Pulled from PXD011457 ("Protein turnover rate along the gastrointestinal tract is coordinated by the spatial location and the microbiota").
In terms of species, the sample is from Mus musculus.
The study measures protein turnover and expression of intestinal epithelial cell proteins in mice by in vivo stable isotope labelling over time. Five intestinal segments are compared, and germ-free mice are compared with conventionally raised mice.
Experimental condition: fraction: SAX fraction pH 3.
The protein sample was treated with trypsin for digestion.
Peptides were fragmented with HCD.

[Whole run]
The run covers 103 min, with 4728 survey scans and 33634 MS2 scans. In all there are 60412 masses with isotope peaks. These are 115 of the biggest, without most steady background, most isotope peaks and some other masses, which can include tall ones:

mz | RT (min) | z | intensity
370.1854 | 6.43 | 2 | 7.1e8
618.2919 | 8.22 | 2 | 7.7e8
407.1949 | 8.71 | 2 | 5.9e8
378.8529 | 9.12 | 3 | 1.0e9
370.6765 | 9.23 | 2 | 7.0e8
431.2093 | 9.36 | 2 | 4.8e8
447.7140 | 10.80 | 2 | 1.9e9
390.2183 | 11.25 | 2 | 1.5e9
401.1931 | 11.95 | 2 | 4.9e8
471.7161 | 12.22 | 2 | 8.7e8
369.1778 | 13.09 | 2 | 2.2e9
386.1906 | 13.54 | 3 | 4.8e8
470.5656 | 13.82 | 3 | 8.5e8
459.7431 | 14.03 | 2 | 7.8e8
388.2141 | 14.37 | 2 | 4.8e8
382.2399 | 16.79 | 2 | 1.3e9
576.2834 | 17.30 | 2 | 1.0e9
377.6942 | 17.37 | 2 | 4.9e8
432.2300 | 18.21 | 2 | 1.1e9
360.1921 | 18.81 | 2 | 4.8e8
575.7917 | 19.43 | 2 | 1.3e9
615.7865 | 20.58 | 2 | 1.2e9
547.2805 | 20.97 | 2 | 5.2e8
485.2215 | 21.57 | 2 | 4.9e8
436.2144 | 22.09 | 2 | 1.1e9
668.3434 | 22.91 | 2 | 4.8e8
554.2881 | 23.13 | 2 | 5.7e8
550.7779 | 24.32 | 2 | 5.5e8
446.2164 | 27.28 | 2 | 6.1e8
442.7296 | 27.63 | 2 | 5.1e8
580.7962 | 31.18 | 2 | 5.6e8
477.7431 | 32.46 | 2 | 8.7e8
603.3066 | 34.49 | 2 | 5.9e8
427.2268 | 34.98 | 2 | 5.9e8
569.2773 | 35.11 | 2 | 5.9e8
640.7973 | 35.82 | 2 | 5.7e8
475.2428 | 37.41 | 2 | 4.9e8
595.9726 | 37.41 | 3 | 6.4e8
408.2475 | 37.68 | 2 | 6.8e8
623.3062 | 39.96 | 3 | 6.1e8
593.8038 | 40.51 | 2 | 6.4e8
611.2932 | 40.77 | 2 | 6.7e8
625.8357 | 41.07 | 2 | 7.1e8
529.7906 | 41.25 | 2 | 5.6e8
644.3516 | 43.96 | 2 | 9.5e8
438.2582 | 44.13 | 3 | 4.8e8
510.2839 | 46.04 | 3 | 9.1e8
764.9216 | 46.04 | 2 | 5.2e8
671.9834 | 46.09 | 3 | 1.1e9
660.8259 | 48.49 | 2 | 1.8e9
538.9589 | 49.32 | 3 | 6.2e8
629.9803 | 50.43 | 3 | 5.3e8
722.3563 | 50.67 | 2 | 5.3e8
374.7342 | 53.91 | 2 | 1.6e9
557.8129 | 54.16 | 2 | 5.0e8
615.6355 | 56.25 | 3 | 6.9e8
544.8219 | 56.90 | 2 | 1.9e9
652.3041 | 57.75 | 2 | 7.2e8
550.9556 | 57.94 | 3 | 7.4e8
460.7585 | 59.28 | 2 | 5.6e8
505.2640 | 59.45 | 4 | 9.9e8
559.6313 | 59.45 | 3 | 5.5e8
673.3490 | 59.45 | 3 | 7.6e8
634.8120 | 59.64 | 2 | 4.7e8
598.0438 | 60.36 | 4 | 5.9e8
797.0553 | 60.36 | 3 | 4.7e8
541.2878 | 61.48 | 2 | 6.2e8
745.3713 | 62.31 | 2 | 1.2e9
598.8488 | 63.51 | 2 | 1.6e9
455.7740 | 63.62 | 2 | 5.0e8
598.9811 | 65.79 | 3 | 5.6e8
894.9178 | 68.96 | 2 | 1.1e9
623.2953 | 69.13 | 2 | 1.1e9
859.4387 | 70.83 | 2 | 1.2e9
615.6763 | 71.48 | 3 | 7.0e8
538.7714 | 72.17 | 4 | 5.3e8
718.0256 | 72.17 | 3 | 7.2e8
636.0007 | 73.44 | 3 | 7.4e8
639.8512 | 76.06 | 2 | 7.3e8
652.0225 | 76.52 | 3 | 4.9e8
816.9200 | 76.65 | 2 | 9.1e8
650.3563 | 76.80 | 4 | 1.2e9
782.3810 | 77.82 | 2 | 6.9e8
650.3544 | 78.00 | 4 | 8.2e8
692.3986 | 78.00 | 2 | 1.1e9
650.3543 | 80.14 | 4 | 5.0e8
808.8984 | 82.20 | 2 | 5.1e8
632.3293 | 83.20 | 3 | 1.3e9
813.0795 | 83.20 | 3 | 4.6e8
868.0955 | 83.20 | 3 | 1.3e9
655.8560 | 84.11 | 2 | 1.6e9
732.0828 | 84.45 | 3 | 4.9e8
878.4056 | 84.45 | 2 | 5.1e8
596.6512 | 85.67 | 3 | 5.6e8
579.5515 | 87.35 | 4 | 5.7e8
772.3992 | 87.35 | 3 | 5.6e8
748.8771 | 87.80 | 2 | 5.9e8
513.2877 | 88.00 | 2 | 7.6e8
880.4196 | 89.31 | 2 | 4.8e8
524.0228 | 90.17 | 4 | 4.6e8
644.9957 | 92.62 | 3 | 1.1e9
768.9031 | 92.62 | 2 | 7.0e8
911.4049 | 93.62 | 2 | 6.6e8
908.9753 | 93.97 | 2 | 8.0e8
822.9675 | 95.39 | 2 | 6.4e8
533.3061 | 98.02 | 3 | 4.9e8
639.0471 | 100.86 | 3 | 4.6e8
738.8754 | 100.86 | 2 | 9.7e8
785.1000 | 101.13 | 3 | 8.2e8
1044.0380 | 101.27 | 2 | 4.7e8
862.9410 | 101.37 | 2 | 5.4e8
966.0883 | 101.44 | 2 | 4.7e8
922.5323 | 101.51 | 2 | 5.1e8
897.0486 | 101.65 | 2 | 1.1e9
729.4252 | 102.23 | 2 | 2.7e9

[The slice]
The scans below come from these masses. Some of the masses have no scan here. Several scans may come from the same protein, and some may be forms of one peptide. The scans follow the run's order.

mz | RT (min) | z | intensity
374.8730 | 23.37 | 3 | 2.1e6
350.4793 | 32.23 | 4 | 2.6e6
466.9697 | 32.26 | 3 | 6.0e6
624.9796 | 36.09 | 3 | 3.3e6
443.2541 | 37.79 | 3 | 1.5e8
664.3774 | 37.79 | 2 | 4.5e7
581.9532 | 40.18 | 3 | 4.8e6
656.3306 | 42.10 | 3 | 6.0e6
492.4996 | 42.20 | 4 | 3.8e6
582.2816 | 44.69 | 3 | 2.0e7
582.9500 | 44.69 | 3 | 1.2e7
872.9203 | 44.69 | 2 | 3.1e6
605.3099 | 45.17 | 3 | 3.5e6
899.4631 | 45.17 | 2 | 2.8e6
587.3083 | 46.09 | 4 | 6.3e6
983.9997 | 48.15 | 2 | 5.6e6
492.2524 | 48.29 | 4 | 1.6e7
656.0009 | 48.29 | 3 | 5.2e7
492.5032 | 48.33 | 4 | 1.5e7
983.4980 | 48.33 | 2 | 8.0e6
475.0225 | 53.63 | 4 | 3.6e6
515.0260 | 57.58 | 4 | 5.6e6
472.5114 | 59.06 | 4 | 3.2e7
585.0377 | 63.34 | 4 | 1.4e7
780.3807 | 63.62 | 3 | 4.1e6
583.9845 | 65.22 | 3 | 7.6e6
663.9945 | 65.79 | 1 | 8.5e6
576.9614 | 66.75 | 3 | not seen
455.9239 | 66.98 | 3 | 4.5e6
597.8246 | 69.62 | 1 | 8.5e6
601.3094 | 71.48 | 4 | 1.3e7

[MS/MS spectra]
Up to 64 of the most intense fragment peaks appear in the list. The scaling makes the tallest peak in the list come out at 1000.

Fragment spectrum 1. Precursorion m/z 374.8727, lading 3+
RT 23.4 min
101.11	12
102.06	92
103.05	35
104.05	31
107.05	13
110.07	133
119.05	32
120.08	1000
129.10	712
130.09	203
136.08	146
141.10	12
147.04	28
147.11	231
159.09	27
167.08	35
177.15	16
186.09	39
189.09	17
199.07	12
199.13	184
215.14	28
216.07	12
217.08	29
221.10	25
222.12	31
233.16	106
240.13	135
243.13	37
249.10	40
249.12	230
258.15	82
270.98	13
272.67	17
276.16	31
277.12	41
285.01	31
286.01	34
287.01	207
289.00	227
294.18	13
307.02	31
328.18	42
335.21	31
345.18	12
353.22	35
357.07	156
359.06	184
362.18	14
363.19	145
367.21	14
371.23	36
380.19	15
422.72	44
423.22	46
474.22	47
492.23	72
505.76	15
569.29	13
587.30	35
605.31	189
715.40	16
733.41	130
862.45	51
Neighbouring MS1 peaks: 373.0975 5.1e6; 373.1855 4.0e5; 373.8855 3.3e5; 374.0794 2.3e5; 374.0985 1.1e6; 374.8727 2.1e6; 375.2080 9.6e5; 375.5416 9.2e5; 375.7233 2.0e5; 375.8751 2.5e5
Best match: LFEKLESEK [0.99]
Peak identities: 101.11 = Imm-K; 102.06 = Imm-E; 120.08 = Imm-F; 129.10 = y1-18; 130.09 = y1-17; 147.11 = y1; 189.09 = internal ES-28; 199.07 = internal ES-18; 215.14 = internal LE-28; 217.08 = internal ES; 233.16 = a2; 243.13 = internal LE; 249.12 = internal FE-28; 258.15 = y2-18; 276.16 = y2; 277.12 = internal FE; 345.18 = y3-18; 353.22 = internal EKL-18; 363.19 = y3; 367.21 = y6^2+; 371.23 = internal EKL; 422.72 = y7-18^2+; 423.22 = y7-18^2+ iso1; 474.22 = y4-18; 492.23 = y4; 587.30 = y5-18; 605.31 = y5; 715.40 = y6-18; 733.41 = y6; 862.45 = y7

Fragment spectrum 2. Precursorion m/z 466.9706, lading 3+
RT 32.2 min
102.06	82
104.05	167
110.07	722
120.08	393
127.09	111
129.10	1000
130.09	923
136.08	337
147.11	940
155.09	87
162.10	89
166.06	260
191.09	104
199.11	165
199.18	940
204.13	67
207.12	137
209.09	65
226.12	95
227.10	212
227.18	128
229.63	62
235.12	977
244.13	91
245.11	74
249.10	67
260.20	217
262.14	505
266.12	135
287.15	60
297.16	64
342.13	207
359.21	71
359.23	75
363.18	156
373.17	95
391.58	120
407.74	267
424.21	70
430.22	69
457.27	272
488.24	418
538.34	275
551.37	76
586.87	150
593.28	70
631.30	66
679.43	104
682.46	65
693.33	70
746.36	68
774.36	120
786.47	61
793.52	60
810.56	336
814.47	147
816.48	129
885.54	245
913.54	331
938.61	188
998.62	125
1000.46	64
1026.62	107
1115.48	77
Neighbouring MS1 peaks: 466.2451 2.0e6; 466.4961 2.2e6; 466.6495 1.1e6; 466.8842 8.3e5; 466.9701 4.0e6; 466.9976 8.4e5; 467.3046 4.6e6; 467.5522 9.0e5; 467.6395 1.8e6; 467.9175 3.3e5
Best match: LLPHQPRVVVIK [0.99]
Peak identities: 110.07 = Imm-H; 129.10 = y1-18; 130.09 = y1-17; 147.11 = y1; 199.18 = a2; 227.18 = b2; 260.20 = y2; 359.23 = y9^3+; 363.18 = internal PHQ; 391.58 = y10^3+; 538.34 = y9^2+; 551.37 = internal PRVVV; 586.87 = y10^2+; 810.56 = y7; 938.61 = y8

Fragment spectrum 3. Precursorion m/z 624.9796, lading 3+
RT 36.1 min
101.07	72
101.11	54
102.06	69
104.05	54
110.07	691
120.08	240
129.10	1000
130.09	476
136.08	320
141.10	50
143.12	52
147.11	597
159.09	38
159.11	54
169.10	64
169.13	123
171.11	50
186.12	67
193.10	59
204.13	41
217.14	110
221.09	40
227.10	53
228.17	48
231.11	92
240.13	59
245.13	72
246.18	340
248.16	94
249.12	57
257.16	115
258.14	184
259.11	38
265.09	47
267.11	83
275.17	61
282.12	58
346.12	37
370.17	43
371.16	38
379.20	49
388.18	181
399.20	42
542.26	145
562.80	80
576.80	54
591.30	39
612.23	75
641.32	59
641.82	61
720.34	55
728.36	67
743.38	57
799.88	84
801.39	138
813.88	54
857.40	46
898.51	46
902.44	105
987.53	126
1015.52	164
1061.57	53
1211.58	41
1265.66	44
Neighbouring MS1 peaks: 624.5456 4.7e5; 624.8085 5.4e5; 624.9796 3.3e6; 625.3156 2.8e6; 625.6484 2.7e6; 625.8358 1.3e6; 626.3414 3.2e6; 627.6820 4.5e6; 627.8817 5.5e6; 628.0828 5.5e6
Best match: KGSN(+0.98)GYGFYLRAGPEQK [0.90]
Peak identities: 101.07 = Imm-Q; 101.11 = a1; 102.06 = Imm-E; 120.08 = Imm-F; 129.10 = y1-18; 130.09 = y1-17; 136.08 = Imm-Y; 147.11 = y1; 169.10 = b2-17; 186.12 = b2; 257.16 = y2-18; 258.14 = y2-17; 275.17 = y2; 370.17 = b4-18; 371.16 = b4-17; 388.18 = b4; 743.38 = y13^2+; 799.88 = b15^2+; 898.51 = y8; 1061.57 = y9; 1265.66 = y11
Probable co-eluting peptide: LGLMRDDTLHETEDVK/3 at m/z 624.64, with 171.11 = b2; 246.18 = y2; 591.30 = y5; 720.34 = y6; 801.39 = b7; 857.40 = y7; 902.44 = b8; 1015.52 = b9

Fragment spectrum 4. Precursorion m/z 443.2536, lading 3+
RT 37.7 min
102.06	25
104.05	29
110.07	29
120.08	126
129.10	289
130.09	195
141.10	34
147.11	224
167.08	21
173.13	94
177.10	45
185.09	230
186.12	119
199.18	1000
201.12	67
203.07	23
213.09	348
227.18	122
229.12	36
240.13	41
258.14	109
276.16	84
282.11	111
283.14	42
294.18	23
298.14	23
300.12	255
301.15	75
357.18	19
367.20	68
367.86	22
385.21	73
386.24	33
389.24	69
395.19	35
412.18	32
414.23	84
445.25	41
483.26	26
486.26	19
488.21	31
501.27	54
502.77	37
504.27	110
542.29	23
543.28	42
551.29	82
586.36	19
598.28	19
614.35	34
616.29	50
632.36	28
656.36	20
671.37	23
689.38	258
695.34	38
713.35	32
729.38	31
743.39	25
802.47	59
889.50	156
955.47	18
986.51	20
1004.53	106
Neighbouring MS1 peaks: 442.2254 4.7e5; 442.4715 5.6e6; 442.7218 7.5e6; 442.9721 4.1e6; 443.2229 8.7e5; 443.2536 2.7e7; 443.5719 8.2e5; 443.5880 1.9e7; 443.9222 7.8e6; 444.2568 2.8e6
Best match: LIPDSIGKDIEK [0.99]
Peak identities: 102.06 = Imm-E; 129.10 = y1-18; 130.09 = y1-17; 147.11 = y1; 173.13 = internal SI-28; 185.09 = internal PD-28; 186.12 = internal GK; 199.18 = a2; 201.12 = internal SI; 203.07 = internal DS; 213.09 = internal PD; 227.18 = b2; 229.12 = internal DI; 258.14 = y2-18; 276.16 = y2; 282.11 = internal PDS-18; 300.12 = internal PDS; 301.15 = internal GKD; 367.86 = y10^3+; 386.24 = internal SIGK; 389.24 = y3; 414.23 = internal IGKD; 445.25 = y8^2+; 486.26 = y4-18; 502.77 = y9^2+; 504.27 = y4; 542.29 = y10-18^2+; 551.29 = y10^2+; 614.35 = y5-18; 632.36 = y5; 671.37 = y6-18; 689.38 = y6; 802.47 = y7; 889.50 = y8; 986.51 = y9-18; 1004.53 = y9

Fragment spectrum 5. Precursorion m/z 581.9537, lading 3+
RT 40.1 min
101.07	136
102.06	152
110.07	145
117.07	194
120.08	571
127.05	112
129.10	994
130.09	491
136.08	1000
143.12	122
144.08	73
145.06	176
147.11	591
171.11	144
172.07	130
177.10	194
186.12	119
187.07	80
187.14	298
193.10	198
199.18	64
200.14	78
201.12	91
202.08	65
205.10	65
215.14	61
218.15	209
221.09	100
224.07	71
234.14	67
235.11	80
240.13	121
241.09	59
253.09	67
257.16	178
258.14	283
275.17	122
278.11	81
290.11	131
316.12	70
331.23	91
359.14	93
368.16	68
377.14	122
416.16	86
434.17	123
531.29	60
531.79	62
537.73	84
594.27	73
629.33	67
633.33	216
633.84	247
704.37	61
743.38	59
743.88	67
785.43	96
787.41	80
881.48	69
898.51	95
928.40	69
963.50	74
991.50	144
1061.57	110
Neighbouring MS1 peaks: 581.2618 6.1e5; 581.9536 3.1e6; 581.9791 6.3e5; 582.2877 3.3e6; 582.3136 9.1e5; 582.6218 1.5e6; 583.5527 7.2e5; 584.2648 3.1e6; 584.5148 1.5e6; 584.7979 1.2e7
Compared with scan 3, this peptide measures about 129.08 Da lighter. Shared peaks include scan 3's y1, y2, y8, y9 and y13^2+.
Best match: GSNGYGFYLRAGPEQK [0.99]
Peak identities: 101.07 = Imm-Q; 102.06 = Imm-E; 117.07 = a2; 120.08 = Imm-F; 127.05 = b2-18; 129.10 = y1-18; 130.09 = y1-17; 136.08 = Imm-Y; 144.08 = internal NG-28; 145.06 = b2; 147.11 = y1; 172.07 = internal NG; 177.10 = internal GF-28; 193.10 = internal GY-28; 202.08 = internal SN; 205.10 = internal GF; 221.09 = internal GY; 241.09 = b3-18; 257.16 = y2-18; 258.14 = y2-17; 275.17 = y2; 278.11 = internal GYG; 316.12 = b4; 368.16 = internal YGF; 531.29 = y9^2+; 531.79 = y9^2+ iso1; 629.33 = y6; 633.33 = y11^2+; 633.84 = y11^2+ iso1; 743.38 = y13^2+; 743.88 = y13^2+ iso1; 785.43 = y7; 881.48 = y8-17; 898.51 = y8; 1061.57 = y9

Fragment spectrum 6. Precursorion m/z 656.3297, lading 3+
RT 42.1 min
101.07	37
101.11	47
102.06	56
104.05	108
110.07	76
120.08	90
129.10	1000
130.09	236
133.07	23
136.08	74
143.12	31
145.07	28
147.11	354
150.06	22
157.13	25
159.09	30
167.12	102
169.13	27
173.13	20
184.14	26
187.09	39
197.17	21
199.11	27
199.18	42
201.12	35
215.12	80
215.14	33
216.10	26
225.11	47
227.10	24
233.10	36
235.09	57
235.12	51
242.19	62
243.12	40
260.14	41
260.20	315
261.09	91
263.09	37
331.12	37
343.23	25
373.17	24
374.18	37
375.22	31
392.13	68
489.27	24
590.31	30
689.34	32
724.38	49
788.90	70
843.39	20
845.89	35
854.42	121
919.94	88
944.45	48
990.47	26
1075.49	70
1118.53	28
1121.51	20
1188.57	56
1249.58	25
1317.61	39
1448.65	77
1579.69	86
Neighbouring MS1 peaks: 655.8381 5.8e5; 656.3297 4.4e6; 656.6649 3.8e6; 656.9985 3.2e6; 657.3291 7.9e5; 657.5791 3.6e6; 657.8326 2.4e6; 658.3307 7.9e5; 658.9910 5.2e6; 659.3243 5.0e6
Best match: KMMEIMTREVQTNDLK [0.99]
Peak identities: 101.07 = Imm-Q; 101.11 = a1; 102.06 = Imm-E; 104.05 = Imm-M; 129.10 = y1-18; 130.09 = y1-17; 147.11 = y1; 187.09 = b3-18^2+; 242.19 = y2-18; 243.12 = b2-17; 260.14 = b2; 260.20 = y2; 331.12 = internal TND; 373.17 = b3-18; 374.18 = internal MEI; 375.22 = y3; 392.13 = internal MME; 489.27 = y4; 590.31 = y5; 689.34 = b11^2+; 724.38 = y12^2+; 788.90 = y13^2+; 845.89 = b14-17^2+; 854.42 = y14^2+; 919.94 = y15^2+

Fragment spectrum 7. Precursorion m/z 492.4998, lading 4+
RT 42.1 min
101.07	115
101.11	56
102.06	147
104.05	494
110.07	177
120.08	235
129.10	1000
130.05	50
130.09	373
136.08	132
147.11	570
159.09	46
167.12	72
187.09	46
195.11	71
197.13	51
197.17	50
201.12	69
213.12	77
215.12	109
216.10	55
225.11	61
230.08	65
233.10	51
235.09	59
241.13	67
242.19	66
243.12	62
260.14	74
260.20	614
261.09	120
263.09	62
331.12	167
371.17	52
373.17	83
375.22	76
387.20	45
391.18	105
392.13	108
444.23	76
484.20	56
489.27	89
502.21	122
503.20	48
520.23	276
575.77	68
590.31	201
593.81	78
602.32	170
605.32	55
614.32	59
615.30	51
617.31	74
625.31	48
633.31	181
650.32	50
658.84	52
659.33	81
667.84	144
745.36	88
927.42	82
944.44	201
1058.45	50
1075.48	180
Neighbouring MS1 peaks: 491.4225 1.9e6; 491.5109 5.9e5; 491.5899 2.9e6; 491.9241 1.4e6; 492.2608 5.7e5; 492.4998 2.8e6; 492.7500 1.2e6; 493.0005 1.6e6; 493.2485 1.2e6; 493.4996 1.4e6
Same neutral mass as scan 6, at another charge and at about the same time. Shared peaks include that scan's b2, y1, y2, y3, y4 and y5.
Best match: KMMEIMTREVQTNDLK [0.99]
Peak identities: 101.07 = Imm-Q; 101.11 = a1; 102.06 = Imm-E; 104.05 = Imm-M; 129.10 = y1-18; 130.09 = y1-17; 147.11 = y1; 187.09 = b3-18^2+; 216.10 = internal TN; 230.08 = internal ND; 233.10 = internal MT; 235.09 = internal MM-28; 242.19 = y2-18; 243.12 = b2-17; 260.14 = b2; 260.20 = y2; 261.09 = internal ME; 263.09 = internal MM; 331.12 = internal TND; 373.17 = b3-18; 375.22 = y3; 387.20 = internal TRE; 391.18 = b3; 392.13 = internal MME; 489.27 = y4; 502.21 = b4-18; 503.20 = b4-17; 520.23 = b4; 575.77 = b9^2+; 590.31 = y5; 593.81 = y10-17^2+; 602.32 = y10^2+; 605.32 = a5; 615.30 = b5-18; 625.31 = b10^2+; 633.31 = b5; 658.84 = y11-18^2+; 659.33 = y11-17^2+; 667.84 = y11^2+

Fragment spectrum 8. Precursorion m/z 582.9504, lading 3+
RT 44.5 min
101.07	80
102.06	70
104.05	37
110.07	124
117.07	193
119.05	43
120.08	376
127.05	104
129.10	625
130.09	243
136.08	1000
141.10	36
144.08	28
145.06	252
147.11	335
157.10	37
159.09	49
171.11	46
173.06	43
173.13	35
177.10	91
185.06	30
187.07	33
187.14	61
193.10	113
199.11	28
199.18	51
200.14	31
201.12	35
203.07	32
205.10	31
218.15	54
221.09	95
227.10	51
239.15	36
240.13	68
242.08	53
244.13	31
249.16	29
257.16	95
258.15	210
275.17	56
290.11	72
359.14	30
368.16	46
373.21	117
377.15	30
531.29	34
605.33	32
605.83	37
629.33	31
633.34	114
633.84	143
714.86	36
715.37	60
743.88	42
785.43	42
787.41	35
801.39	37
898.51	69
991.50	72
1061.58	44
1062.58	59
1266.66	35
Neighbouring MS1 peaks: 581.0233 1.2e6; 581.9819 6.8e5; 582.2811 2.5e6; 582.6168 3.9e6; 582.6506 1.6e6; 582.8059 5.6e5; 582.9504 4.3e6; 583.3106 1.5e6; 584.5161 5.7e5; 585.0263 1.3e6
Best match: GSN(+0.98)GYGFYLRAGPEQK selected as M+2 [0.90]
Peak identities: 101.07 = Imm-Q; 102.06 = Imm-E; 117.07 = a2; 120.08 = Imm-F; 127.05 = b2-18; 129.10 = y1-18; 130.09 = y1-17; 136.08 = Imm-Y; 145.06 = b2; 147.11 = y1; 173.06 = internal N(+0.98)G; 177.10 = internal GF-28; 185.06 = internal SN(+0.98)-18; 193.10 = internal GY-28; 199.11 = internal PE-28; 203.07 = internal SN(+0.98); 205.10 = internal GF; 221.09 = internal GY; 227.10 = internal PE; 242.08 = b3-18; 257.16 = y2-18; 258.15 = y2-17; 275.17 = y2; 368.16 = internal YGF; 531.29 = y9^2+; 629.33 = y6; 633.34 = y11^2+; 633.84 = y11^2+ iso1; 714.86 = y12^2+; 715.37 = y12^2+ iso1; 785.43 = y7; 898.51 = y8; 1061.58 = y9; 1062.58 = y9 iso1

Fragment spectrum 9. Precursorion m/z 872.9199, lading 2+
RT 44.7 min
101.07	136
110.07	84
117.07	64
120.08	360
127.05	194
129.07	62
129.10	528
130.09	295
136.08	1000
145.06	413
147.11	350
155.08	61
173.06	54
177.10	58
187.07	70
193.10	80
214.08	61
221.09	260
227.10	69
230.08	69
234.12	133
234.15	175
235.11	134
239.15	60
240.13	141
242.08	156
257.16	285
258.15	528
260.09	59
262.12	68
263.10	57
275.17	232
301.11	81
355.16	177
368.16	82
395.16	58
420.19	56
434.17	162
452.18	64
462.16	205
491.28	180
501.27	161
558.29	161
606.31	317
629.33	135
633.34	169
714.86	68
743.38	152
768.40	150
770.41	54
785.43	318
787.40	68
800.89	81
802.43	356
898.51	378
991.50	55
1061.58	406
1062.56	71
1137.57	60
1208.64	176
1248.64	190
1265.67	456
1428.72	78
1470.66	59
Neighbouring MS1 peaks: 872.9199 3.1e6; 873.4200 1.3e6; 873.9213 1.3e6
Against scan 5, the neutral mass is about 0.99 Da heavier. The peaks in common include that scan's y1, y2, y6, y7, y8, y9, y11^2+ and y13^2+.
Best match: GSN(+0.98)GYGFYLRAGPEQK [0.99]
Peak identities: 101.07 = Imm-Q; 117.07 = a2; 120.08 = Imm-F; 127.05 = b2-18; 129.07 = internal AG; 129.10 = y1-18; 130.09 = y1-17; 136.08 = Imm-Y; 145.06 = b2; 147.11 = y1; 155.08 = internal GP; 173.06 = internal N(+0.98)G; 193.10 = internal GY-28; 221.09 = internal GY; 227.10 = internal PE; 242.08 = b3-18; 257.16 = y2-18; 258.15 = y2-17; 260.09 = b3; 275.17 = y2; 355.16 = internal PEQ; 368.16 = internal YGF; 462.16 = b5-18; 501.27 = y4; 558.29 = y5; 629.33 = y6; 633.34 = y11^2+; 714.86 = y12^2+; 743.38 = y13^2+; 768.40 = y7-17; 785.43 = y7; 800.89 = y14^2+; 898.51 = y8; 1061.58 = y9; 1208.64 = y10; 1248.64 = y11-17; 1265.67 = y11; 1428.72 = y12; 1470.66 = b14

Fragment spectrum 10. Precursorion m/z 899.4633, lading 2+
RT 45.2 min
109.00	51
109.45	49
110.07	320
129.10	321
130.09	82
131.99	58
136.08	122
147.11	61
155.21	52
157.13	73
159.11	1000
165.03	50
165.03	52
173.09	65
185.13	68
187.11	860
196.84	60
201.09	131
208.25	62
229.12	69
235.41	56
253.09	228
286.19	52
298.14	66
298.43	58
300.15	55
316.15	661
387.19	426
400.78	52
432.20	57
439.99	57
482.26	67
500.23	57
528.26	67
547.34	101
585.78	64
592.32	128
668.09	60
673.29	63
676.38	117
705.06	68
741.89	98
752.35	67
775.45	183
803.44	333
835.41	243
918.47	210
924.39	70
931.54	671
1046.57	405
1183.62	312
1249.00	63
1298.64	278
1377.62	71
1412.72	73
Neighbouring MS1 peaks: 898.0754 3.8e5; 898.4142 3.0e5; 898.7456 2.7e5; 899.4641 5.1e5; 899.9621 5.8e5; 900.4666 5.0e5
Best match: SVEALDHDGVVEMIRK [0.99]
Peak identities: 110.07 = Imm-H; 129.10 = y1-18; 130.09 = y1-17; 147.11 = y1; 157.13 = internal AL-28; 159.11 = a2; 173.09 = internal EA-28; 185.13 = internal AL; 187.11 = b2; 201.09 = internal EA; 229.12 = internal VE; 253.09 = internal DH; 286.19 = y2-17; 298.14 = b3-18; 300.15 = internal VEA; 316.15 = b3; 387.19 = b4; 482.26 = b5-18; 547.34 = y4; 592.32 = y10^2+; 676.38 = y5; 741.89 = y13^2+; 752.35 = b7; 775.45 = y6; 931.54 = y8; 1046.57 = y9; 1183.62 = y10; 1298.64 = y11

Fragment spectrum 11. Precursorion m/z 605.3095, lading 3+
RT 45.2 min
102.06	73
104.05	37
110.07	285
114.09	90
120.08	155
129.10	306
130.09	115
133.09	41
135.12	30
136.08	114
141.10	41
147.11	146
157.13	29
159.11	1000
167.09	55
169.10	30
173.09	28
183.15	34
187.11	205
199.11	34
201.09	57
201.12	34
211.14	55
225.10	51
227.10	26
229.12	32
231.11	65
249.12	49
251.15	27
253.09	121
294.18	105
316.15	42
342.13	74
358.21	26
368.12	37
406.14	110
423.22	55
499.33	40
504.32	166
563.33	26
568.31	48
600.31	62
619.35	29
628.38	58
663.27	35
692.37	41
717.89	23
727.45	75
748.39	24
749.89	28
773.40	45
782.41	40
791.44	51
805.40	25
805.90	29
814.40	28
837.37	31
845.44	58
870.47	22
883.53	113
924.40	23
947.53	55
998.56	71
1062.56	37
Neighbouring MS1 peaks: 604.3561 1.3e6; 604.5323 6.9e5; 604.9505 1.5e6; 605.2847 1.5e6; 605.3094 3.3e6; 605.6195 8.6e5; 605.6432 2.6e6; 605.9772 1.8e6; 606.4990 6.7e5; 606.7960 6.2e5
Against scan 10, this peptide measures about 15.99 Da heavier. Recurring here: that scan's b2, b3 and y1. Shifted by that mass: that scan's y4 to 563.33, y5 to 692.37, y6 to 791.44, y8 to 947.53, y9 to 1062.56.
Best match: SVEALDHDGVVEM(+15.99)IRK [0.99]
Peak identities: 102.06 = Imm-E; 104.05 = Imm-M; 110.07 = Imm-H; 129.10 = y1-18; 130.09 = y1-17; 147.11 = y1; 159.11 = a2; 169.10 = b2-18; 173.09 = internal EA-28; 187.11 = b2; 201.09 = internal EA; 201.12 = internal VE-28; 225.10 = internal DH-28; 229.12 = internal VE; 253.09 = internal DH; 316.15 = b3; 368.12 = internal DHD; 499.33 = y4-64; 563.33 = y4; 568.31 = y10-64^2+; 600.31 = y10^2+; 628.38 = y5-64; 692.37 = y5; 717.89 = y13-64^2+; 727.45 = y6-64; 749.89 = y13^2+; 782.41 = y14-64^2+; 791.44 = y6; 805.40 = y14-18^2+; 805.90 = y14-18^2+ iso1; 814.40 = y14^2+; 883.53 = y8-64; 924.40 = b9; 947.53 = y8; 998.56 = y9-64; 1062.56 = y9

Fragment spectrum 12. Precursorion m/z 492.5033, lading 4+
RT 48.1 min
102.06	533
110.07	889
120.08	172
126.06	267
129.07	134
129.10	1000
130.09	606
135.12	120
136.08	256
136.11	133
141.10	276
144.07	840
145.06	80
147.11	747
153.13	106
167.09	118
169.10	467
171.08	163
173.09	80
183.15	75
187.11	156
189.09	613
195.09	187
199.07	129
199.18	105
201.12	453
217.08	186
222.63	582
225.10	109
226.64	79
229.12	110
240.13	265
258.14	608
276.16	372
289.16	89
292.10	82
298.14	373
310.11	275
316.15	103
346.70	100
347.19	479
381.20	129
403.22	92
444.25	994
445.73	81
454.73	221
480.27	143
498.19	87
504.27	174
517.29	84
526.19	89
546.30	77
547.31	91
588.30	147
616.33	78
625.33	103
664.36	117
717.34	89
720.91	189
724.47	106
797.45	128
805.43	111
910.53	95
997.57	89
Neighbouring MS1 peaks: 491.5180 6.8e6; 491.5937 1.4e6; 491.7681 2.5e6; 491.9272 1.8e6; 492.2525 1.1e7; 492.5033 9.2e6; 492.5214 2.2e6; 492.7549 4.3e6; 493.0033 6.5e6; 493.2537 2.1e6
Best match: DTDGHLIRVIEEGSPAEK selected as M+1 [0.99]
Peak identities: 102.06 = Imm-E; 110.07 = Imm-H; 129.10 = y1-18; 130.09 = y1-17; 141.10 = internal PA-28; 145.06 = internal GS; 147.11 = y1; 167.09 = internal GH-28; 169.10 = internal PA; 189.09 = a2; 195.09 = internal GH; 199.07 = b2-18; 217.08 = b2; 222.63 = y4^2+; 258.14 = y2-18; 276.16 = y2; 298.14 = internal PAE; 310.11 = internal DGH; 347.19 = y3; 444.25 = y4; 445.73 = b8-18^2+; 454.73 = b8^2+; 498.19 = a5; 504.27 = b9^2+; 526.19 = b5; 588.30 = y6; 616.33 = b11-18^2+; 625.33 = b11^2+; 664.36 = y12^2+; 717.34 = y7; 720.91 = y13^2+

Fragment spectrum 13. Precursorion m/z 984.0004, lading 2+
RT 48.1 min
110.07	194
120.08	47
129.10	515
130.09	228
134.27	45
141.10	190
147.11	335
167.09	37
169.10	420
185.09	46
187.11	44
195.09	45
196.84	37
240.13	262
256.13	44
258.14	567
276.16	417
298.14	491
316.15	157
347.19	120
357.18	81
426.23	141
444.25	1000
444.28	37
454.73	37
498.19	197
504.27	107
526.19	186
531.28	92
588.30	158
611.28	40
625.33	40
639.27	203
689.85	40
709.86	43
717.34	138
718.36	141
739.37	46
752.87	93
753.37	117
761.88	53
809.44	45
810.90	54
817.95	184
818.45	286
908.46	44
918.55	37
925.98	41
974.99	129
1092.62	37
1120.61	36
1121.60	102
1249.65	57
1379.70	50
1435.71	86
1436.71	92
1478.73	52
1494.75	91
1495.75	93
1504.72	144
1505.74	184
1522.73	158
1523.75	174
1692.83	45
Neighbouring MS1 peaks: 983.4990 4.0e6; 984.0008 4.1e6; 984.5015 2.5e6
Best match: DTDGHLIRVIEEGSPAEK selected as M+1 [0.99]
Peak identities: 110.07 = Imm-H; 129.10 = y1-18; 130.09 = y1-17; 141.10 = internal PA-28; 147.11 = y1; 167.09 = internal GH-28; 169.10 = internal PA; 185.09 = internal SP; 195.09 = internal GH; 256.13 = internal SPA; 258.14 = y2-18; 276.16 = y2; 298.14 = internal PAE; 347.19 = y3; 426.23 = y4-18; 444.25 = y4; 498.19 = a5; 504.27 = b9^2+; 526.19 = b5; 531.28 = y5; 588.30 = y6; 611.28 = a6; 625.33 = b11^2+; 639.27 = b6; 689.85 = b12^2+; 717.34 = y7; 718.36 = b13^2+; 752.87 = b14-18^2+; 753.37 = b14-17^2+; 761.88 = b14^2+; 809.44 = y15-17^2+; 817.95 = y15^2+; 818.45 = y15^2+ iso1; 908.46 = b8; 925.98 = y17^2+; 974.99 = p-17^2+; 1092.62 = a10; 1120.61 = b10; 1249.65 = b11; 1435.71 = b13; 1436.71 = b13 iso1; 1504.72 = b14-18; 1505.74 = b14-18 iso1

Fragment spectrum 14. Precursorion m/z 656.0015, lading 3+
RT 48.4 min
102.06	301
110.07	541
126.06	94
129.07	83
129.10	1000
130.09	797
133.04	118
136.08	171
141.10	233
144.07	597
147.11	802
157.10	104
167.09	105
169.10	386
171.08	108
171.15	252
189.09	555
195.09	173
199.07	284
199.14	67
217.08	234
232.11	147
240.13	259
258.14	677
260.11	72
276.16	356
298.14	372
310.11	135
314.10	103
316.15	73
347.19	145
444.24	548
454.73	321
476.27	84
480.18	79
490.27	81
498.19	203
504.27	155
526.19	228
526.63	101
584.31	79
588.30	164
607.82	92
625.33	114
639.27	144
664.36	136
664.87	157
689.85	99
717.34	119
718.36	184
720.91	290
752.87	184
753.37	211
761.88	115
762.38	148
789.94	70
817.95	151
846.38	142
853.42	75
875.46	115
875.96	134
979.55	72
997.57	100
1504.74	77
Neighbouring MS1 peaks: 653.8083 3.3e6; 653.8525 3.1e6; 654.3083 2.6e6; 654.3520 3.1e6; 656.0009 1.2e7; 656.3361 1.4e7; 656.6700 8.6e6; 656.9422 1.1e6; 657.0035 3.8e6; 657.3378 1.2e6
Best match: DTDGHLIRVIEEGSPAEK [0.99]
Peak identities: 102.06 = Imm-E; 110.07 = Imm-H; 129.10 = y1-18; 130.09 = y1-17; 141.10 = internal PA-28; 147.11 = y1; 167.09 = internal GH-28; 169.10 = internal PA; 189.09 = a2; 195.09 = internal GH; 199.07 = b2-18; 217.08 = b2; 258.14 = y2-18; 276.16 = y2; 298.14 = internal PAE; 310.11 = internal DGH; 314.10 = b3-18; 347.19 = y3; 444.24 = y4; 454.73 = b8^2+; 498.19 = a5; 504.27 = b9^2+; 526.19 = b5; 588.30 = y6; 607.82 = y11^2+; 625.33 = b11^2+; 639.27 = b6; 664.36 = y12^2+; 664.87 = y12^2+ iso1; 689.85 = b12^2+; 717.34 = y7; 718.36 = b13^2+; 720.91 = y13^2+; 752.87 = b14-18^2+; 753.37 = b14-18^2+ iso1; 761.88 = b14^2+; 762.38 = b14^2+ iso1; 817.95 = y15^2+; 846.38 = y8; 875.46 = y16^2+; 875.96 = y16^2+ iso1; 1504.74 = b14-18

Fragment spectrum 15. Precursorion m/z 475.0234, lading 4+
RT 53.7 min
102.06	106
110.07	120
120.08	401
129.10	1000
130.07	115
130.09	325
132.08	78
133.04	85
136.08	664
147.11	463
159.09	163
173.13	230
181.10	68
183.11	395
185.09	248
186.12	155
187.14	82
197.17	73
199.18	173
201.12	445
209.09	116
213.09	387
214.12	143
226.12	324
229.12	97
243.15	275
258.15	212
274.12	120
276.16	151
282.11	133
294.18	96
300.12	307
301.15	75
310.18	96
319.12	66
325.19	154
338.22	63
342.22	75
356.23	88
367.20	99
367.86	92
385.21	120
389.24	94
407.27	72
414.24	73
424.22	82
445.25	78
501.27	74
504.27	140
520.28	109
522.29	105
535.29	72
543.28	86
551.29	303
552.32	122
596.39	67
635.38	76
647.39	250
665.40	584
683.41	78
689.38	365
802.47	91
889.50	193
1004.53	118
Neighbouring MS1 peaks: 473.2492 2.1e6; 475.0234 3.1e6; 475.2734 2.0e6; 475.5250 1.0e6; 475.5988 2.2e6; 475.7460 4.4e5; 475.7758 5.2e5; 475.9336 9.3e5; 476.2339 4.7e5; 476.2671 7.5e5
Against scan 4, this peptide measures about 569.33 Da heavier. Shared peaks include that scan's y4, y6, y7, y8, y8^2+, y9, y10^2+ and y10^3+.
Best match: EVVNKLIPDSIGKDIEK [0.99]
Peak identities: 102.06 = a1; 129.10 = y1-18; 130.09 = y1-17; 147.11 = y1; 201.12 = a2; 229.12 = b2; 258.15 = y2-18; 276.16 = y2; 282.11 = internal PDS-18; 300.12 = internal PDS; 301.15 = internal GKD; 310.18 = b3-18; 342.22 = internal VNK; 356.23 = internal NKL; 367.86 = y10^3+; 389.24 = y3; 414.24 = internal IGKD; 424.22 = b4-18; 445.25 = y8^2+; 504.27 = y4; 551.29 = y10^2+; 552.32 = b5-18; 665.40 = b6-18; 683.41 = b6; 689.38 = y6; 802.47 = y7; 889.50 = y8; 1004.53 = y9

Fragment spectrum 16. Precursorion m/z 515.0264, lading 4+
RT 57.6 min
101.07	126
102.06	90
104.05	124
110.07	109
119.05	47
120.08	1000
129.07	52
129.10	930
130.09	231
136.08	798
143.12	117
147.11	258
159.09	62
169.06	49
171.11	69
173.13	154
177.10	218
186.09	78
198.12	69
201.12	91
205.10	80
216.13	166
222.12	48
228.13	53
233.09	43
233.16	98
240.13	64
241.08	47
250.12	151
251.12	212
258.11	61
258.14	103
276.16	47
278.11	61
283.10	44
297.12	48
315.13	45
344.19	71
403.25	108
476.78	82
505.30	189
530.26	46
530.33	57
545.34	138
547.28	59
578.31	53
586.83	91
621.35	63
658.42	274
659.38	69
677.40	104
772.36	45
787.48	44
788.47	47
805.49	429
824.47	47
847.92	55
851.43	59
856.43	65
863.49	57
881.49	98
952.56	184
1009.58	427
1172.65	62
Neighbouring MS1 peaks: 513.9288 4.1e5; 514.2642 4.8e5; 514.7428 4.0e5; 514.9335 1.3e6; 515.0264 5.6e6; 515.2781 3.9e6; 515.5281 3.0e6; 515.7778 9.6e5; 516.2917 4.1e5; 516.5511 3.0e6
Best match: LSKQEGQNYGFFLRIEK [0.99]
Peak identities: 101.07 = Imm-Q; 102.06 = Imm-E; 120.08 = Imm-F; 129.10 = y1-18; 130.09 = y1-17; 136.08 = Imm-Y; 147.11 = y1; 173.13 = a2; 177.10 = internal GF-28; 186.09 = internal GQ; 198.12 = internal SK-18; 201.12 = b2; 205.10 = internal GF; 216.13 = internal SK; 250.12 = internal NY-28; 258.11 = internal QE; 258.14 = y2-18; 276.16 = y2; 278.11 = internal NY; 297.12 = internal QEG-18; 315.13 = internal QEG; 344.19 = internal SKQ; 403.25 = y6^2+; 476.78 = y7^2+; 505.30 = y8^2+; 545.34 = y4; 578.31 = y9-17^2+; 586.83 = y9^2+; 658.42 = y5; 787.48 = y6-18; 788.47 = y6-17; 805.49 = y6; 856.43 = y14-17^2+; 952.56 = y7; 1009.58 = y8; 1172.65 = y9

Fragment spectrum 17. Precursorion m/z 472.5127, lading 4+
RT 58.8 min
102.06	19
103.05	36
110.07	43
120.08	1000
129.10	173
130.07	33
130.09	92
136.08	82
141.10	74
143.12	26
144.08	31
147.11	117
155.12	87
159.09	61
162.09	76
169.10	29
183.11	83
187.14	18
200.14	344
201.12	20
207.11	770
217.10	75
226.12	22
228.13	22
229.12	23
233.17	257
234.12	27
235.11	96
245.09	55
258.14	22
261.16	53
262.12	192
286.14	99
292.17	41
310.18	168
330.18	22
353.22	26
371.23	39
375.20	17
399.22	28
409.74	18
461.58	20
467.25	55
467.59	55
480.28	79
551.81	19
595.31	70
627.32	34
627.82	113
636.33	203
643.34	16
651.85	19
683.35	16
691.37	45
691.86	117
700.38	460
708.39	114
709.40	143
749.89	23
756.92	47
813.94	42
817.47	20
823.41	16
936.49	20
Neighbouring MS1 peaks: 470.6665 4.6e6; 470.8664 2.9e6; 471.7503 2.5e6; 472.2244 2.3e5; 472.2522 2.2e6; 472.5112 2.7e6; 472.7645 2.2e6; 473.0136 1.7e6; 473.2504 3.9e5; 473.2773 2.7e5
Best match: LFNIPAERETRLWNK [0.99]
Peak identities: 102.06 = Imm-E; 120.08 = Imm-F; 129.10 = y1-18; 130.09 = y1-17; 147.11 = y1; 159.09 = Imm-W; 233.17 = a2; 261.16 = b2; 375.20 = b3; 467.25 = y11^3+; 467.59 = y11^3+ iso1; 551.81 = y8^2+; 643.34 = y10-17^2+; 651.85 = y10^2+; 691.37 = y11-18^2+; 691.86 = y11-17^2+; 700.38 = y11^2+; 756.92 = y12^2+; 813.94 = b13^2+; 817.47 = y6

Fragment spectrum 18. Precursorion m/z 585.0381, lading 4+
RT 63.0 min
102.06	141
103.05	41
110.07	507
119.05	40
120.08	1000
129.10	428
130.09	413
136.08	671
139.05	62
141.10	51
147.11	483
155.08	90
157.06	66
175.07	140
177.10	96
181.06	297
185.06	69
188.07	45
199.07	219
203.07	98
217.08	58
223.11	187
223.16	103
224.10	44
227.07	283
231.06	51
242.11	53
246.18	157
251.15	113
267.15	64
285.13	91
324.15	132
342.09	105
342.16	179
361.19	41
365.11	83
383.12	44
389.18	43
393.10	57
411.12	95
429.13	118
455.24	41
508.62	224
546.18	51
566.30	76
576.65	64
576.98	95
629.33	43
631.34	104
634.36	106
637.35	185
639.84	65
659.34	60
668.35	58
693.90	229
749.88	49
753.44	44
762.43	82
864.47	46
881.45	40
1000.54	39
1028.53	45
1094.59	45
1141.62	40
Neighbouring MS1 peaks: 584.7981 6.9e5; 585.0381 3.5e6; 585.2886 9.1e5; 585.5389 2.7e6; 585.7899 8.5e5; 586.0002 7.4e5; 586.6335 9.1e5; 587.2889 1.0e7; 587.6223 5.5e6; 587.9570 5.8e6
Best match: EDDSYGFHLNAIRGQPGSFVK [0.90]
Peak identities: 102.06 = a1; 110.07 = Imm-H; 120.08 = Imm-F; 129.10 = y1-18; 130.09 = y1-17; 136.08 = Imm-Y; 147.11 = y1; 155.08 = internal PG; 175.07 = internal DS-28; 185.06 = internal DS-18; 203.07 = internal DS; 217.08 = a2; 223.16 = internal HL-28; 224.10 = internal PGS-18; 227.07 = b2-18; 231.06 = internal DD; 242.11 = internal PGS; 246.18 = y2; 251.15 = internal HL; 285.13 = internal FH; 342.09 = b3-18; 342.16 = internal GFH; 389.18 = internal PGSF; 429.13 = b4-18; 455.24 = internal GFHL; 508.62 = y14^3+; 576.65 = y16^3+; 576.98 = y16^3+ iso1; 634.36 = y6; 637.35 = y12^2+; 693.90 = y13^2+; 864.47 = y16^2+

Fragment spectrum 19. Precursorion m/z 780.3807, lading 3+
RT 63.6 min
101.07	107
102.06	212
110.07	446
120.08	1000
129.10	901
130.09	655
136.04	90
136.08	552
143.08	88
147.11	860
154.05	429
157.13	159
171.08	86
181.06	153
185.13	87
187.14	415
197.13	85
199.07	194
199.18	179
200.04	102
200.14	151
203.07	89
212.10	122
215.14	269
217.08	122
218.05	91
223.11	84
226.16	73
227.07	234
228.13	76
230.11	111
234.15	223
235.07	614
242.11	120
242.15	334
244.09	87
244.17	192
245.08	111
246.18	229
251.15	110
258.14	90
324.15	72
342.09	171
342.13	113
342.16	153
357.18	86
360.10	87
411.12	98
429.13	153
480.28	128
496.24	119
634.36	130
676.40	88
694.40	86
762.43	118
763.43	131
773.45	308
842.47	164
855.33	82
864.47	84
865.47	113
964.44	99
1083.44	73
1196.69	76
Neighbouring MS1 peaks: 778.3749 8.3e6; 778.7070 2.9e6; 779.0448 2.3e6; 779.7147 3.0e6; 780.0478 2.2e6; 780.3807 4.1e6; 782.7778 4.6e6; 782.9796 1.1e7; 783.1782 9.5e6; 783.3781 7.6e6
Best match: EDDSYGFHLNAIRGQPGSFVK selected as M+2 [0.90]
Peak identities: 101.07 = Imm-Q; 102.06 = a1; 110.07 = Imm-H; 120.08 = Imm-F; 129.10 = y1-18; 130.09 = y1-17; 136.08 = Imm-Y; 147.11 = y1; 157.13 = internal AI-28; 185.13 = internal AI; 197.13 = y3^2+; 200.14 = internal LN-28; 203.07 = internal DS; 217.08 = a2; 227.07 = b2-18; 228.13 = internal LN; 242.11 = internal PGS; 245.08 = b2; 246.18 = y2; 251.15 = internal HL; 342.09 = b3-18; 342.16 = internal GFH; 360.10 = b3; 429.13 = b4-18; 480.28 = y4; 634.36 = y6; 864.47 = y16^2+; 964.44 = b18-17^2+

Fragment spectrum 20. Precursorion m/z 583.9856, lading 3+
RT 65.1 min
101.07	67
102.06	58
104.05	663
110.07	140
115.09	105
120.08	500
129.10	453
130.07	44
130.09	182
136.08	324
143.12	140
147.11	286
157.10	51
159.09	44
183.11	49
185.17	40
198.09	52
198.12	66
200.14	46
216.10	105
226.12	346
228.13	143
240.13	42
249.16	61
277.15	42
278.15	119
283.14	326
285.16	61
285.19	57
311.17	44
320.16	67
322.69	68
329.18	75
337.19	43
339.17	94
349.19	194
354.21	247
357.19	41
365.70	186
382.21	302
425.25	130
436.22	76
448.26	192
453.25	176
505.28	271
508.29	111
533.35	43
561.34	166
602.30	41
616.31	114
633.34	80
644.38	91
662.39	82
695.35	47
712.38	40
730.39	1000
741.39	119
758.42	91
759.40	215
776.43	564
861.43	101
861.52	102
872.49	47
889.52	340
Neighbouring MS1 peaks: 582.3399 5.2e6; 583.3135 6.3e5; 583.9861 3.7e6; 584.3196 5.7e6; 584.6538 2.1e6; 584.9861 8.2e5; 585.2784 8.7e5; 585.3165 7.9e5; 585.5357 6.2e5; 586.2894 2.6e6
Best match: KGVYLTNIMPQGVAMK [0.99]
Peak identities: 101.07 = Imm-Q; 104.05 = Imm-M; 129.10 = y1-18; 130.09 = y1-17; 136.08 = Imm-Y; 147.11 = y1; 157.10 = internal GV; 198.09 = internal TN-18; 198.12 = internal PQ-28; 200.14 = internal NI-28; 216.10 = internal TN; 226.12 = internal PQ; 228.13 = internal NI; 249.16 = internal YL-28; 277.15 = internal YL; 278.15 = y2; 283.14 = internal PQG; 285.16 = internal QGV; 285.19 = b3; 311.17 = internal LTN-18; 320.16 = internal GVY; 322.69 = b6-18^2+; 329.18 = internal LTN; 349.19 = y3; 357.19 = y7-17^2+; 365.70 = y7^2+; 382.21 = internal PQGV; 448.26 = b4; 453.25 = internal PQGVA; 505.28 = y5; 533.35 = a5; 561.34 = b5; 616.31 = y6-17; 633.34 = y6; 644.38 = b6-18; 662.39 = b6; 730.39 = y7; 758.42 = b7-18; 759.40 = b7-17; 776.43 = b7; 861.43 = y8; 861.52 = a8; 872.49 = b8-17; 889.52 = b8

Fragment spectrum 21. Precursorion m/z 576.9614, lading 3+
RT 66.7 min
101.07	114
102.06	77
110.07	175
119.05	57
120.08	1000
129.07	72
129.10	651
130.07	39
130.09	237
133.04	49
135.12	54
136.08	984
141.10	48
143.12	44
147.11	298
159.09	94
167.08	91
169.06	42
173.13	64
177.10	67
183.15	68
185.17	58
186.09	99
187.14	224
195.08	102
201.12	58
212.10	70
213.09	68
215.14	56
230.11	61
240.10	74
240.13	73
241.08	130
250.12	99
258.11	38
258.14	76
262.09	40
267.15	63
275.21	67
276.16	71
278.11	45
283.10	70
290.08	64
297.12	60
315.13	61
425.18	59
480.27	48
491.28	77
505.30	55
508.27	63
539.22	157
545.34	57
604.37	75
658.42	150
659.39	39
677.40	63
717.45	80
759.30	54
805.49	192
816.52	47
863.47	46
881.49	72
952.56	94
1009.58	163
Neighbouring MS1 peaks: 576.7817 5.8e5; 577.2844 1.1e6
Against scan 16, the neutral mass is about 328.21 Da lighter. Shared peaks include that scan's y1, y2, y4, y5, y6, y7, y8 and y8^2+.
Best match: QEGQNYGFFLRIEK [0.99]
Peak identities: 101.07 = a1; 102.06 = Imm-E; 120.08 = Imm-F; 129.10 = y1-18; 130.09 = y1-17; 136.08 = Imm-Y; 147.11 = y1; 186.09 = internal GQ; 230.11 = a2; 240.10 = b2-18; 241.08 = b2-17; 250.12 = internal NY-28; 258.11 = b2; 258.14 = y2-18; 276.16 = y2; 278.11 = internal NY; 297.12 = b3-18; 315.13 = b3; 425.18 = b4-18; 505.30 = y8^2+; 539.22 = b5-18; 545.34 = y4; 658.42 = y5; 759.30 = b7-18; 805.49 = y6; 952.56 = y7; 1009.58 = y8
Probable co-eluting peptide: C(+57.02)EFQDAYVLLSEKK/3 at m/z 577.29, with 275.21 = y2; 290.08 = b2; 491.28 = y4; 604.37 = y5; 717.45 = y6; 816.52 = y7

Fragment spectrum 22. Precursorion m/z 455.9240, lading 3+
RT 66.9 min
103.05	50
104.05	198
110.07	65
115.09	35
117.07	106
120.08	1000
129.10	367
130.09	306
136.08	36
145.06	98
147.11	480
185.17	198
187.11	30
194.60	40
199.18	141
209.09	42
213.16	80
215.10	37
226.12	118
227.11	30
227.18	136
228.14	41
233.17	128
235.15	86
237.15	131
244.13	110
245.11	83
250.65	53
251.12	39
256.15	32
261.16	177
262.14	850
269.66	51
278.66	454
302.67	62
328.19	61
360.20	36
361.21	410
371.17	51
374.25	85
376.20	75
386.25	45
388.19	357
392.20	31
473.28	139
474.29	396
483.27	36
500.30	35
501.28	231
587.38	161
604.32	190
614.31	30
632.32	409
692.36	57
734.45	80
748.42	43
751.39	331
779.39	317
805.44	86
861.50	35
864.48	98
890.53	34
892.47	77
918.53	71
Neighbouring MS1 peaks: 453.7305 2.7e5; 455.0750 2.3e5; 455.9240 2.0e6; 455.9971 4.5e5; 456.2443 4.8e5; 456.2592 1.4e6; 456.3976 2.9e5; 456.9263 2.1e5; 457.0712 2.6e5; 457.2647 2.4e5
Best match: SGSRIMFLLVDK [0.99]
Peak identities: 104.05 = Imm-M; 117.07 = a2; 120.08 = Imm-F; 129.10 = y1-18; 130.09 = y1-17; 145.06 = b2; 147.11 = y1; 185.17 = internal LV-28; 187.11 = internal VD-28; 194.60 = b4^2+; 199.18 = internal LL-28; 213.16 = internal LV; 215.10 = internal VD; 227.18 = internal LL; 233.17 = internal FL-28; 244.13 = y2-18; 245.11 = y2-17; 261.16 = internal FL; 262.14 = y2; 328.19 = internal LVD; 360.20 = a4; 361.21 = y3; 371.17 = b4-17; 374.25 = internal FLL; 388.19 = b4; 392.20 = internal IMF; 473.28 = a5; 474.29 = y4; 483.27 = b5-18; 501.28 = b5; 587.38 = y5; 604.32 = a6; 614.31 = b6-18; 632.32 = b6; 734.45 = y6; 751.39 = a7; 779.39 = b7; 864.48 = a8; 892.47 = b8

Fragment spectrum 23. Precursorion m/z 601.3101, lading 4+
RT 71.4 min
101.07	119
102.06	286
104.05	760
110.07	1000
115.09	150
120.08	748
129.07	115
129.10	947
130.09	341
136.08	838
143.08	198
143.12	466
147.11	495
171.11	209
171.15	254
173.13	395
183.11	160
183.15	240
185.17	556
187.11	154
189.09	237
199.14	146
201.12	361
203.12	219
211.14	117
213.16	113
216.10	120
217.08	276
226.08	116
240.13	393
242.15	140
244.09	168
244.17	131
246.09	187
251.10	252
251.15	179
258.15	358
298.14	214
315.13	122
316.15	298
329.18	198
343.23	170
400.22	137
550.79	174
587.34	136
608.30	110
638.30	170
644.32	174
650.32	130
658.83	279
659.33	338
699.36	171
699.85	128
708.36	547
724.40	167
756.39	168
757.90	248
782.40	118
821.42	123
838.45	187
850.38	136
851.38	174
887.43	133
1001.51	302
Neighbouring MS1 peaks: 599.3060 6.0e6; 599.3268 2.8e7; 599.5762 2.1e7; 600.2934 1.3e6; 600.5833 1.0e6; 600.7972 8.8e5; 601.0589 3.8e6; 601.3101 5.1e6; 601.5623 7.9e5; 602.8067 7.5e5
Best match: LSGIAAENMVVTDVYNHRFHK selected as M+1 [0.99]
Peak identities: 102.06 = Imm-E; 104.05 = Imm-M; 110.07 = Imm-H; 115.09 = internal AA-28; 120.08 = Imm-F; 129.10 = y1-18; 130.09 = y1-17; 136.08 = Imm-Y; 143.08 = internal AA; 143.12 = internal GI-28; 147.11 = y1; 171.11 = internal GI; 171.15 = internal VV-28; 173.13 = a2; 183.11 = b2-18; 189.09 = internal TD-28; 199.14 = internal VV; 201.12 = b2; 216.10 = internal EN-28; 217.08 = internal TD; 226.08 = internal EN-18; 240.13 = b3-18; 242.15 = internal GIA; 244.09 = internal EN; 246.09 = internal NM; 258.15 = b3; 298.14 = internal VTD-18; 315.13 = internal AEN; 316.15 = internal VTD; 329.18 = internal SGIA; 550.79 = y8^2+; 587.34 = y4; 608.30 = y9^2+; 650.32 = y10-17^2+; 658.83 = y10^2+; 659.33 = y10^2+ iso1; 699.36 = y11-18^2+; 699.85 = y11-17^2+; 708.36 = y11^2+; 724.40 = y5; 756.39 = b8; 757.90 = y12^2+; 821.42 = y6-17; 838.45 = y6; 887.43 = b9; 1001.51 = y7

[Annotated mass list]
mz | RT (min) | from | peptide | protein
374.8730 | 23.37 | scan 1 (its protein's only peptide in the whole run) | LFEKLESEK | Parva (rests on one peptide)
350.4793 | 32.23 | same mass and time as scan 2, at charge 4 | LLPHQPRVVVIK | Pdzk1
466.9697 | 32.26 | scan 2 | LLPHQPRVVVIK | Pdzk1
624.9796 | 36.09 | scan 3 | KGSN(+0.98)GYGFYLRAGPEQK | Pdzk1
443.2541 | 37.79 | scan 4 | LIPDSIGKDIEK | Rps3a
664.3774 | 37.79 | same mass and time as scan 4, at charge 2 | LIPDSIGKDIEK | Rps3a
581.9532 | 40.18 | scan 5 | GSNGYGFYLRAGPEQK | Pdzk1
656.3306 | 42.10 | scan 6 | KMMEIMTREVQTNDLK | Rps3a
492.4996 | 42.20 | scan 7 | KMMEIMTREVQTNDLK | Rps3a
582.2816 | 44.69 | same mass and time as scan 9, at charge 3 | GSN(+0.98)GYGFYLRAGPEQK | Pdzk1
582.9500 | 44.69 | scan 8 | GSN(+0.98)GYGFYLRAGPEQK selected as M+2 | Pdzk1
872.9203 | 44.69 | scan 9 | GSN(+0.98)GYGFYLRAGPEQK | Pdzk1
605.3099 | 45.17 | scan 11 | SVEALDHDGVVEM(+15.99)IRK | Pdzk1
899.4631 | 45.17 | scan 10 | SVEALDHDGVVEMIRK | Pdzk1
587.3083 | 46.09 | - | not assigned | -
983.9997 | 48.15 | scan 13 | DTDGHLIRVIEEGSPAEK selected as M+1 | Pdzk1
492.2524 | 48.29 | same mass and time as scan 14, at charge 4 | DTDGHLIRVIEEGSPAEK | Pdzk1
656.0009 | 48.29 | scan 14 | DTDGHLIRVIEEGSPAEK | Pdzk1
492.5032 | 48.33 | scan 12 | DTDGHLIRVIEEGSPAEK selected as M+1 | Pdzk1
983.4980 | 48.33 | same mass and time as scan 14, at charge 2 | DTDGHLIRVIEEGSPAEK | Pdzk1
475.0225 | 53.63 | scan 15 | EVVNKLIPDSIGKDIEK | Rps3a
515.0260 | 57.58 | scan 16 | LSKQEGQNYGFFLRIEK | Pdzk1
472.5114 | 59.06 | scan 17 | LFNIPAERETRLWNK | Usp4
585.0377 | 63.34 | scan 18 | EDDSYGFHLNAIRGQPGSFVK | Pdzk1
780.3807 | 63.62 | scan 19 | EDDSYGFHLNAIRGQPGSFVK selected as M+2 | Pdzk1
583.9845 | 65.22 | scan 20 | KGVYLTNIMPQGVAMK | a variant or close relative of Pdzk1
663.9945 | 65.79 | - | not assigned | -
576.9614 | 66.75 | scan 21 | QEGQNYGFFLRIEK | Pdzk1
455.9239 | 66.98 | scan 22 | SGSRIMFLLVDK | Pdzk1
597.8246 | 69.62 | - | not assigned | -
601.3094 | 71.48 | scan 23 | LSGIAAENMVVTDVYNHRFHK selected as M+1 | Usp4

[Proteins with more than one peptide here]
- Scans 2, 3, 5, 8, 9, 10, 11, 12, 13, 14, 16, 18, 19, 20, 21 and 22: 10 peptides of Na(+)/H(+) exchange regulatory cofactor NHE-RF3 (Pdzk1, Q9JIL4) or of its close relatives.
- Scans 4, 6, 7 and 15: 3 peptides of Small ribosomal subunit protein eS1 (Rps3a, P97351). These scans cover residues 167-199 of its 264 residues.
- Scans 17 and 23: 2 peptides of Ubiquitin carboxyl-terminal hydrolase 4 (Usp4, P35123). These scans cover residues 172-186 and 525-545 of its 962 residues.